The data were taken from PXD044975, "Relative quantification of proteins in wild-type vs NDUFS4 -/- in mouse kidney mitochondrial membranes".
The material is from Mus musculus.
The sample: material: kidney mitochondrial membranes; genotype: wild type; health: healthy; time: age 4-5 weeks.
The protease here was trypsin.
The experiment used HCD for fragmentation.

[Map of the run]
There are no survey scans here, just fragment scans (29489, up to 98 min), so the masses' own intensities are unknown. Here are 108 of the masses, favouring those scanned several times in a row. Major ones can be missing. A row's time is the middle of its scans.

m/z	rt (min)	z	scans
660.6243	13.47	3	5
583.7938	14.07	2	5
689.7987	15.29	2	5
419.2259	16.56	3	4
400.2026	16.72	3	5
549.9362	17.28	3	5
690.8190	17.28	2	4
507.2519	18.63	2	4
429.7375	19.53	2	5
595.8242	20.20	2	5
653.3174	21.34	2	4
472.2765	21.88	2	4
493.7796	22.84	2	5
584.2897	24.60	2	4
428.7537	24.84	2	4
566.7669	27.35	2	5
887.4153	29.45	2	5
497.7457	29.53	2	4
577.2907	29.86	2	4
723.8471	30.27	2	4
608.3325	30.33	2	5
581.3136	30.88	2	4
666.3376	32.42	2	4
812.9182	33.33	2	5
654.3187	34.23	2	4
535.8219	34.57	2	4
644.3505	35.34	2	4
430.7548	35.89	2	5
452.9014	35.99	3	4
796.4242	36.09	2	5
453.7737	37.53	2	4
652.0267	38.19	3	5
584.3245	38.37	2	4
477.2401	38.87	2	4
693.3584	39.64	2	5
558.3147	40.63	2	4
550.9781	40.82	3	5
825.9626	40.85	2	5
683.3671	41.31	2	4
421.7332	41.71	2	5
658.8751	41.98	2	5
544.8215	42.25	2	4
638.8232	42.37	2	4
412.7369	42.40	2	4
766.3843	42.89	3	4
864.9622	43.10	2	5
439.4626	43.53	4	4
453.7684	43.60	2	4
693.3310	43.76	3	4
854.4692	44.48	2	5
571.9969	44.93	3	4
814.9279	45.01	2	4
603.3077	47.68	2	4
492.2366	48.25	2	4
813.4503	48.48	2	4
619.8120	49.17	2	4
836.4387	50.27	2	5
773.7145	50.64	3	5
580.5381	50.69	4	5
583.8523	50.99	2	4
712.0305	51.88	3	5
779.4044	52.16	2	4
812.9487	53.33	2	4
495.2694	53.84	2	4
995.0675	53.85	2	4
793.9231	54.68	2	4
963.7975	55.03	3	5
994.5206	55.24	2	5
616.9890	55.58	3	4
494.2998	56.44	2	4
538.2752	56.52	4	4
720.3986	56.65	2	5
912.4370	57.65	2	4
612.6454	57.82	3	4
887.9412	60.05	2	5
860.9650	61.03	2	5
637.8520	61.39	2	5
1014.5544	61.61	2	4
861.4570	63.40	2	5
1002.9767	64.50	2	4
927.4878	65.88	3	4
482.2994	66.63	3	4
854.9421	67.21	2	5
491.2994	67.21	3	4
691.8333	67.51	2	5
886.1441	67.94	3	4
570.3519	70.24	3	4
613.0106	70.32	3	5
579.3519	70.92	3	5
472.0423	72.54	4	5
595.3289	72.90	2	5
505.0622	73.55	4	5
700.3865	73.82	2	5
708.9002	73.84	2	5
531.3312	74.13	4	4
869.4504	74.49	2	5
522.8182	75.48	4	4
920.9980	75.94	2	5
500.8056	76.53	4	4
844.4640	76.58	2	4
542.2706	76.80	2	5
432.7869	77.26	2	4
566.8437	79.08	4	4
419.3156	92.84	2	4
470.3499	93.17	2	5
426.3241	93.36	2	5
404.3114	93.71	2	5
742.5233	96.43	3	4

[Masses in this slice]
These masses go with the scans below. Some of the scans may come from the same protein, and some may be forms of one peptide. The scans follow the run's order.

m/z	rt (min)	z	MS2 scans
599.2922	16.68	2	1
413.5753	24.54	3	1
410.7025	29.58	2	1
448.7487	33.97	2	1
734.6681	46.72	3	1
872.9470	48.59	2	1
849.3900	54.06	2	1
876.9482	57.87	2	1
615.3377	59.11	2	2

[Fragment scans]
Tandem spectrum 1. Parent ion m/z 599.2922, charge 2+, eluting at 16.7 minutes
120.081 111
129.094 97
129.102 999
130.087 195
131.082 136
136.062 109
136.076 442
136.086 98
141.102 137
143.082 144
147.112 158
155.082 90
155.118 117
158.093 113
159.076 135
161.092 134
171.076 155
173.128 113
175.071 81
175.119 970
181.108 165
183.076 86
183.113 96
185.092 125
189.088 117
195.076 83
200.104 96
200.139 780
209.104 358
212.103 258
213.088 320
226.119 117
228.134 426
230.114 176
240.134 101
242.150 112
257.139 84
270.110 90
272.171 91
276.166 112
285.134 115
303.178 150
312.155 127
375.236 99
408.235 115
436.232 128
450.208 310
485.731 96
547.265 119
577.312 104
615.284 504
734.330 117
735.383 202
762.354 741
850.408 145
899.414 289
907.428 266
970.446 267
ID: NIAHFGGNPDR
Posterior probability: 99%
Peak annotations:
175.119  y1
200.139  a2
762.354  y7
615.284  y6
228.134  b2
450.208  y8²⁺
899.414  y8
970.446  y9
436.232  b4
312.155  b6-NH3²⁺
408.235  a4
158.093  y1-NH3
120.081  imm. F
485.731  y9²⁺

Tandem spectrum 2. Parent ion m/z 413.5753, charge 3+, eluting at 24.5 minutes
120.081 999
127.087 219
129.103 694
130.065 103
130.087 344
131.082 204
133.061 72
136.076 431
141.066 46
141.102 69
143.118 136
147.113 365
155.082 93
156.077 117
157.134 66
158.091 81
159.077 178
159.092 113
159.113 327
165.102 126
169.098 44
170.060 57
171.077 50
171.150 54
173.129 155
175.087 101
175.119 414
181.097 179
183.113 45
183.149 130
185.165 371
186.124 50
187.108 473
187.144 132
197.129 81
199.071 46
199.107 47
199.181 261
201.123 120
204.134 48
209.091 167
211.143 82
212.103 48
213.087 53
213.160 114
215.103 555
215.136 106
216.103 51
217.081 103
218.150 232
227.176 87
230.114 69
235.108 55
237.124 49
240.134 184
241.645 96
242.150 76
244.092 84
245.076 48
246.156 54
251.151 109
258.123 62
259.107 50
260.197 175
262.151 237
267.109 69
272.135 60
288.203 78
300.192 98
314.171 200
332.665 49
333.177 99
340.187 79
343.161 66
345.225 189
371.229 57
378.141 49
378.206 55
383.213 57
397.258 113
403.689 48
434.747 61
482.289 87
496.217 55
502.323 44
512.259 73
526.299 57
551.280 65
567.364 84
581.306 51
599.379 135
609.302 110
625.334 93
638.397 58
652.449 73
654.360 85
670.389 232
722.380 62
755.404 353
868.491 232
ID: ASVILTQEHLK
Posterior probability: 99%
Peak annotations:
129.103  y1-H2O
147.113  y1
755.404  y6
130.087  y1-NH3
868.491  y7
131.082  a2
240.134  b3-H2O
159.077  b2
260.197  y2
397.258  y3
482.289  y8-H2O²⁺
654.360  y5
434.747  y7²⁺
526.299  y4
371.229  b4
378.206  y6²⁺
141.066  b2-H2O

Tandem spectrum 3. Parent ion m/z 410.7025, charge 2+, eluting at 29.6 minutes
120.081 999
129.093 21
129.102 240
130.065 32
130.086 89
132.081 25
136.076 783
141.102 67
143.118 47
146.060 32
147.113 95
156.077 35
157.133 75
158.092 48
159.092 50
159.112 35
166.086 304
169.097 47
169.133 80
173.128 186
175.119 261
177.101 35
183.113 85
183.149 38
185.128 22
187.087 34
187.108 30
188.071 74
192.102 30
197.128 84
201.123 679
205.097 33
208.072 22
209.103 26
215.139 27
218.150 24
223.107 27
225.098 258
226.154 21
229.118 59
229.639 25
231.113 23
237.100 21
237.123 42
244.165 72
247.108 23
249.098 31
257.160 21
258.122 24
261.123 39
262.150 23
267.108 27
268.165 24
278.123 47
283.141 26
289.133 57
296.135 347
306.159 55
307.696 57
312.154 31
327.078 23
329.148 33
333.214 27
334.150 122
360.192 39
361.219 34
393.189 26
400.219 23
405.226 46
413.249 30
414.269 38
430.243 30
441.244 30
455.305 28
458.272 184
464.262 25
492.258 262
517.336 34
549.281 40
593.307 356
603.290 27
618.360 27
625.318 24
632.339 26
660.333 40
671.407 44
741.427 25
ID: SHAPVYF
Posterior probability: 90%
Peak annotations:
120.081  imm. F
136.076  imm. Y
296.135  b3
166.086  y1
492.258  b5
225.098  b2
306.159  int(HAP)
278.123  b3-H2O
405.226  int(HAPV)
360.192  int(PVY)
329.148  y2
393.189  b4
464.262  a5
268.165  int(APV)

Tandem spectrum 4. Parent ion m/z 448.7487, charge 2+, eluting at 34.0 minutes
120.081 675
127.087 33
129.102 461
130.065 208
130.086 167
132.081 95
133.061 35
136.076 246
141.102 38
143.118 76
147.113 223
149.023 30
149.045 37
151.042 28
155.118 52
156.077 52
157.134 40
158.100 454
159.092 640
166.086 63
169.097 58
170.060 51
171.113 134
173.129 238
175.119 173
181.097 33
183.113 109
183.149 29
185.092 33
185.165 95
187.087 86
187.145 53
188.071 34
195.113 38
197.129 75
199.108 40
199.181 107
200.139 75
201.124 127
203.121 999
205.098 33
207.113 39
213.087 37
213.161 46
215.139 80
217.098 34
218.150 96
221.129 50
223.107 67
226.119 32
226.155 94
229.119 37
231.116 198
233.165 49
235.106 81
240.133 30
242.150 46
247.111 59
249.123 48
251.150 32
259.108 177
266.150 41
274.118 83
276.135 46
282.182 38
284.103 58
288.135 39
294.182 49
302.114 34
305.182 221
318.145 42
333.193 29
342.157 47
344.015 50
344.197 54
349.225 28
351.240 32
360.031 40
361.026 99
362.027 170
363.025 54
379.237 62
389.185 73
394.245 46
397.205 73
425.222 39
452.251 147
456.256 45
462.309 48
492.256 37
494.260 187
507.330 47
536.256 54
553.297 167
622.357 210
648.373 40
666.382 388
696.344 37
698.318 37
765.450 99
ID: MVLTFSAK
Posterior probability: 99%
Peak annotations:
203.121  a2
120.081  imm. F
129.102  y1-H2O
666.382  y6
147.113  y1
305.182  y3
231.116  b2
130.086  y1-NH3
553.297  y5
452.251  y4
201.124  y2-NH3
765.450  y7
218.150  y2
200.139  y2-H2O
344.197  b3
648.373  y6-H2O

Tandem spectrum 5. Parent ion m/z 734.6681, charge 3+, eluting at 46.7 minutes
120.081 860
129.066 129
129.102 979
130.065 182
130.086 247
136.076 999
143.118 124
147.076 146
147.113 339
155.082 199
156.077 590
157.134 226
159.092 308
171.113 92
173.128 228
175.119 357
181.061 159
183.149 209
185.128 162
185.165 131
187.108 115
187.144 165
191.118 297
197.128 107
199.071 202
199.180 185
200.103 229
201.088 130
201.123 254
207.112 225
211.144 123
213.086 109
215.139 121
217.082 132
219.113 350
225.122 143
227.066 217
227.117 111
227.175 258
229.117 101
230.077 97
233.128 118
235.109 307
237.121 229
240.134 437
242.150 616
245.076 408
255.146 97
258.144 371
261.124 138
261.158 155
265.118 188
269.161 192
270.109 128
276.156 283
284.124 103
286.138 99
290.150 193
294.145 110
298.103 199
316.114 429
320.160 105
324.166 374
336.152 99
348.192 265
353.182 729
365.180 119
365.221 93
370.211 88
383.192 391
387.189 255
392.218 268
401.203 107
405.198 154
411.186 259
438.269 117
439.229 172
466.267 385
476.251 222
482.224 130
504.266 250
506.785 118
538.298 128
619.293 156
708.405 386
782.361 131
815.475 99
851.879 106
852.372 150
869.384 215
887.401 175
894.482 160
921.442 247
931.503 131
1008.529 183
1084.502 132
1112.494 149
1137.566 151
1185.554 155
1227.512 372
ID: EDAIAFAEKN(deam)GWSYDVEEK
Posterior probability: 99%
Peak annotations:
136.076  imm. Y
129.102  y1-H2O
120.081  imm. F
316.114  b3
245.076  b2
1227.512  y10
258.144  y2-H2O
147.113  y1
159.092  imm. W
276.156  y2
411.186  b4-H2O
387.189  y3-H2O
504.266  y4
130.086  y1-NH3
476.251  int(FAEK)
227.066  b2-H2O
869.384  y7
298.103  b3-H2O
290.150  int(AFA)
887.401  y15²⁺
619.293  y5
405.198  y3
1112.494  y9
217.082  a2
782.361  y6
482.224  b5-H2O
851.879  y14²⁺

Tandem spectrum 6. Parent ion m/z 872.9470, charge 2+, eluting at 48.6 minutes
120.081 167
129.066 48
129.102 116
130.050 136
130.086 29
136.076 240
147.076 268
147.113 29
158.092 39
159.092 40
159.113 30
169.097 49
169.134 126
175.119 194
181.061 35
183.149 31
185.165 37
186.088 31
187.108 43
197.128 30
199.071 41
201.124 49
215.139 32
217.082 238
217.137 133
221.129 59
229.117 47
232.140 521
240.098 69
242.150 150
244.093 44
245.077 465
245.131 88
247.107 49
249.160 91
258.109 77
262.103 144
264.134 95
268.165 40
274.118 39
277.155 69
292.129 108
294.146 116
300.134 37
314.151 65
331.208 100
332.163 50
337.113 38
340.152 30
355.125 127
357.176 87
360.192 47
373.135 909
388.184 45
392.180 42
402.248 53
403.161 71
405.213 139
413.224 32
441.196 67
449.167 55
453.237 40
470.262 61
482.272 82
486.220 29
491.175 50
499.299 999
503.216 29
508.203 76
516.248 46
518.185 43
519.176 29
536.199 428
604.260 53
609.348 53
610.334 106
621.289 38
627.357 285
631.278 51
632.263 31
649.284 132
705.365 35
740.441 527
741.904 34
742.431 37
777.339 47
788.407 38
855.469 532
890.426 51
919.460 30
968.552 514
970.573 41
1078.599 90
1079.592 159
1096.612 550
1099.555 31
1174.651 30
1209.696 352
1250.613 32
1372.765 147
ID: DEQYLQLDIQPAVGR
Posterior probability: 99%
Peak annotations:
499.299  y5
373.135  b3
1096.612  y10
855.469  y8
740.441  y7
232.140  y2
968.552  y9
245.077  b2
536.199  b4
1209.696  y11
627.357  y6
136.076  imm. Y
217.082  a2
175.119  y1
1079.592  y10-NH3
242.150  int(LQ)
1372.765  y12
405.213  int(QYL)
649.284  b5
355.125  b3-H2O
292.129  int(QY)
610.334  y6-NH3
331.208  y3
264.134  int(QY-CO)
249.160  int(YL-CO)
1078.599  y10-H2O
357.176  int(QLD)
482.272  y5-NH3
258.109  int(EQ)
508.203  a4
277.155  int(YL)
240.098  int(EQ-H2O)
470.262  int(LQLD)
402.248  y4
631.278  b5-H2O
890.426  b7
169.097  int(PA)
201.124  int(LD-CO)
229.117  int(LD)
777.339  b6
518.185  b4-H2O
268.165  int(PAV)
158.092  y1-NH3
621.289  a5
741.904  y13-H2O²⁺
632.263  b5-NH3
519.176  b4-NH3

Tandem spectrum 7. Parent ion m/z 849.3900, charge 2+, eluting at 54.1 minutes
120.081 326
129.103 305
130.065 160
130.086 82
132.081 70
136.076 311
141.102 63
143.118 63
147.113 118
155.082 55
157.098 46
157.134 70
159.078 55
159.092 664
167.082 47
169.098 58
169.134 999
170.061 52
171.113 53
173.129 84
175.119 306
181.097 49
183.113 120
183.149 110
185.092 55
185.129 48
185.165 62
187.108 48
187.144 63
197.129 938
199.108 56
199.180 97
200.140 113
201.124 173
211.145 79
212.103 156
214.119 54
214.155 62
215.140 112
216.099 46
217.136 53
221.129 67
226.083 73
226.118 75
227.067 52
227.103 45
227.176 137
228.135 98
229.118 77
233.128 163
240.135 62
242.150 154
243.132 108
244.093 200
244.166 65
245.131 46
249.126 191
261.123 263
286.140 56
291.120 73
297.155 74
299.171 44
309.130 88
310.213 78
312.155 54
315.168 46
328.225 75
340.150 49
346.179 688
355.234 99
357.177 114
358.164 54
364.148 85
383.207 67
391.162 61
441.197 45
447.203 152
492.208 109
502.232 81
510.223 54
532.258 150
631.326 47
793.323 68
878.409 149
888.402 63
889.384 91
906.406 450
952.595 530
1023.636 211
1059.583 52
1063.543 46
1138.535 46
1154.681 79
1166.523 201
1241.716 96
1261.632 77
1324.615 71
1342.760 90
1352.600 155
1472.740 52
ID: HGNPNSEGLPYWPVM
Posterior probability: 99%
Peak annotations:
346.179  y3
159.092  imm. W
906.406  b9
136.076  imm. Y
1166.523  b11
249.126  y2
1352.600  b12
447.203  int(PYW)
532.258  y4
878.409  a9
889.384  b9-NH3
309.130  b3
502.232  b10²⁺
291.120  b3-H2O
793.323  b8
383.207  int(WPV)
888.402  b9-H2O

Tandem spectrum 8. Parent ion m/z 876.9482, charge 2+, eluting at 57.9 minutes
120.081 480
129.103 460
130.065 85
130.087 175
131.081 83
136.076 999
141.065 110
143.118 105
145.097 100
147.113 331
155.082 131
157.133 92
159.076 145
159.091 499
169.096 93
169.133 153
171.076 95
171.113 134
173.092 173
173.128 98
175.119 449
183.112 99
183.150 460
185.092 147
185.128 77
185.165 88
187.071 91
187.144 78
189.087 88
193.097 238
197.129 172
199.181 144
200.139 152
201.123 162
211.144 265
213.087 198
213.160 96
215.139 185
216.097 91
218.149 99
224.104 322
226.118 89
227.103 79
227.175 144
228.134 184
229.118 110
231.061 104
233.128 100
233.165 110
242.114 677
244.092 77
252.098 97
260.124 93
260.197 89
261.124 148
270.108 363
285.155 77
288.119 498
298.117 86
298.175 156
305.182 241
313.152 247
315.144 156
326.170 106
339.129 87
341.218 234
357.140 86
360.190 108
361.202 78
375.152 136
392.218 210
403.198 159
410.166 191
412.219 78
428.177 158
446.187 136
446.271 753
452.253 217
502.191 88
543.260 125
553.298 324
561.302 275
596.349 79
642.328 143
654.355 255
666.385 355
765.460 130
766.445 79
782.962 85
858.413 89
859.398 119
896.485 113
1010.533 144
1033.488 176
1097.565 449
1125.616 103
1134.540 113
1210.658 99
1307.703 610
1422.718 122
Compared with scan 4, this peptide measures about 856.40 Da heavier. Shared peaks include that scan's y1, y2, y3, y4, y5, y6 and y7.
ID: ASTADPLSNMVLTFSAK
Posterior probability: 99%
Peak annotations:
242.114  b3-H2O
1307.703  y12
288.119  int(TAD)
120.081  imm. F
129.103  y1-H2O
1097.565  y10
270.108  int(TAD-H2O)
666.385  y6
147.113  y1
553.298  y5
654.355  y12²⁺
313.152  b4-H2O
305.182  y3
452.253  y4
130.087  y1-NH3
201.123  y2-NH3
428.177  b5-H2O
298.175  int(PLS)
200.139  y2-H2O
159.076  b2
1010.533  y9
642.328  int(PLSNMV)
375.152  int(STAD)
446.187  b5
765.460  y7
543.260  int(PLSNM)
1422.718  y13
896.485  y8
141.065  b2-H2O
326.170  int(DPL)
1210.658  y11
218.149  y2
260.124  b3
131.081  a2
412.219  int(PLSN)

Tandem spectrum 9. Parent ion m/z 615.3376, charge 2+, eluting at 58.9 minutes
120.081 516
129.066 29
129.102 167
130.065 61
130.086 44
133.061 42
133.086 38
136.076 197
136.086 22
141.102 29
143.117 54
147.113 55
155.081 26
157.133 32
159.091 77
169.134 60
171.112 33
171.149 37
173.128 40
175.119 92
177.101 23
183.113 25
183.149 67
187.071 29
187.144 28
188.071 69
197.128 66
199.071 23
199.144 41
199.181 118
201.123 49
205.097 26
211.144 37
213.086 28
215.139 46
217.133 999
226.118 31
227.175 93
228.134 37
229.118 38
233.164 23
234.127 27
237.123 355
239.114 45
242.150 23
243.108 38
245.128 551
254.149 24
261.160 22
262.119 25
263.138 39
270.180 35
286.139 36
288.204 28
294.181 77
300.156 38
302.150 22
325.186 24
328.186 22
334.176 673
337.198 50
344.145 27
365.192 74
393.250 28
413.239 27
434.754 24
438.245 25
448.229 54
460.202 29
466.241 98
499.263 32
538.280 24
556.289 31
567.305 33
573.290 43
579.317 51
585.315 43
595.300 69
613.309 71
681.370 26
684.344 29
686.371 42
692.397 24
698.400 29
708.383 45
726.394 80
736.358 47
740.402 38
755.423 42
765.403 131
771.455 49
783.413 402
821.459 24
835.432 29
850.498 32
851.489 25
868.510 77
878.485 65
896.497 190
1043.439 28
ID: AGVHTFLGIPFA
Posterior probability: 99%
Peak annotations:
334.176  y3
120.081  imm. F
783.413  b8
237.123  y2
896.497  b9
765.403  b8-H2O
466.241  b5
726.394  b7
365.192  b4
613.309  b6
595.300  b6-H2O
878.485  b9-H2O
448.229  b5-H2O
337.198  a4
708.383  b7-H2O
585.315  a6
755.423  a8
228.134  b3
499.263  int(HTFL)
129.066  b2
698.400  a7
438.245  a5

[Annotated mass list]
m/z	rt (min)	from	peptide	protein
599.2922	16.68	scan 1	NIAHFGGNPDR	Ces2c
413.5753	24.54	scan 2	ASVILTQEHLK	Acad8
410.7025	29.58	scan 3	SHAPVYF	Ces2c (or a close relative)
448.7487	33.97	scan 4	MVLTFSAK	Ndufs4
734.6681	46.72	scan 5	EDAIAFAEKN(deam)GWSYDVEEK	Ndufs4
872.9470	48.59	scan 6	DEQYLQLDIQPAVGR	Ces2c
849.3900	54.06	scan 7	HGNPNSEGLPYWPVM	Ces2c (or a close relative)
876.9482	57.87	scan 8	ASTADPLSNMVLTFSAK	Ndufs4
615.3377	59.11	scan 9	AGVHTFLGIPFA	Ces2c

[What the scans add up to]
- Scans 1, 3, 6, 7 and 9: 5 peptides of Acylcarnitine hydrolase (Ces2c, Q91WG0). These scans cover residues 55-66, 213-223, 431-437, 499-513 and 516-530 of its 561 residues. 2 of the peptides could also come from a close relative.
- Scans 4, 5 and 8: 3 peptides of NADH dehydrogenase [ubiquinone] iron-sulfur protein 4, mitochondrial (Ndufs4, Q9CXZ1). These scans cover residues 115-150 of its 175 residues.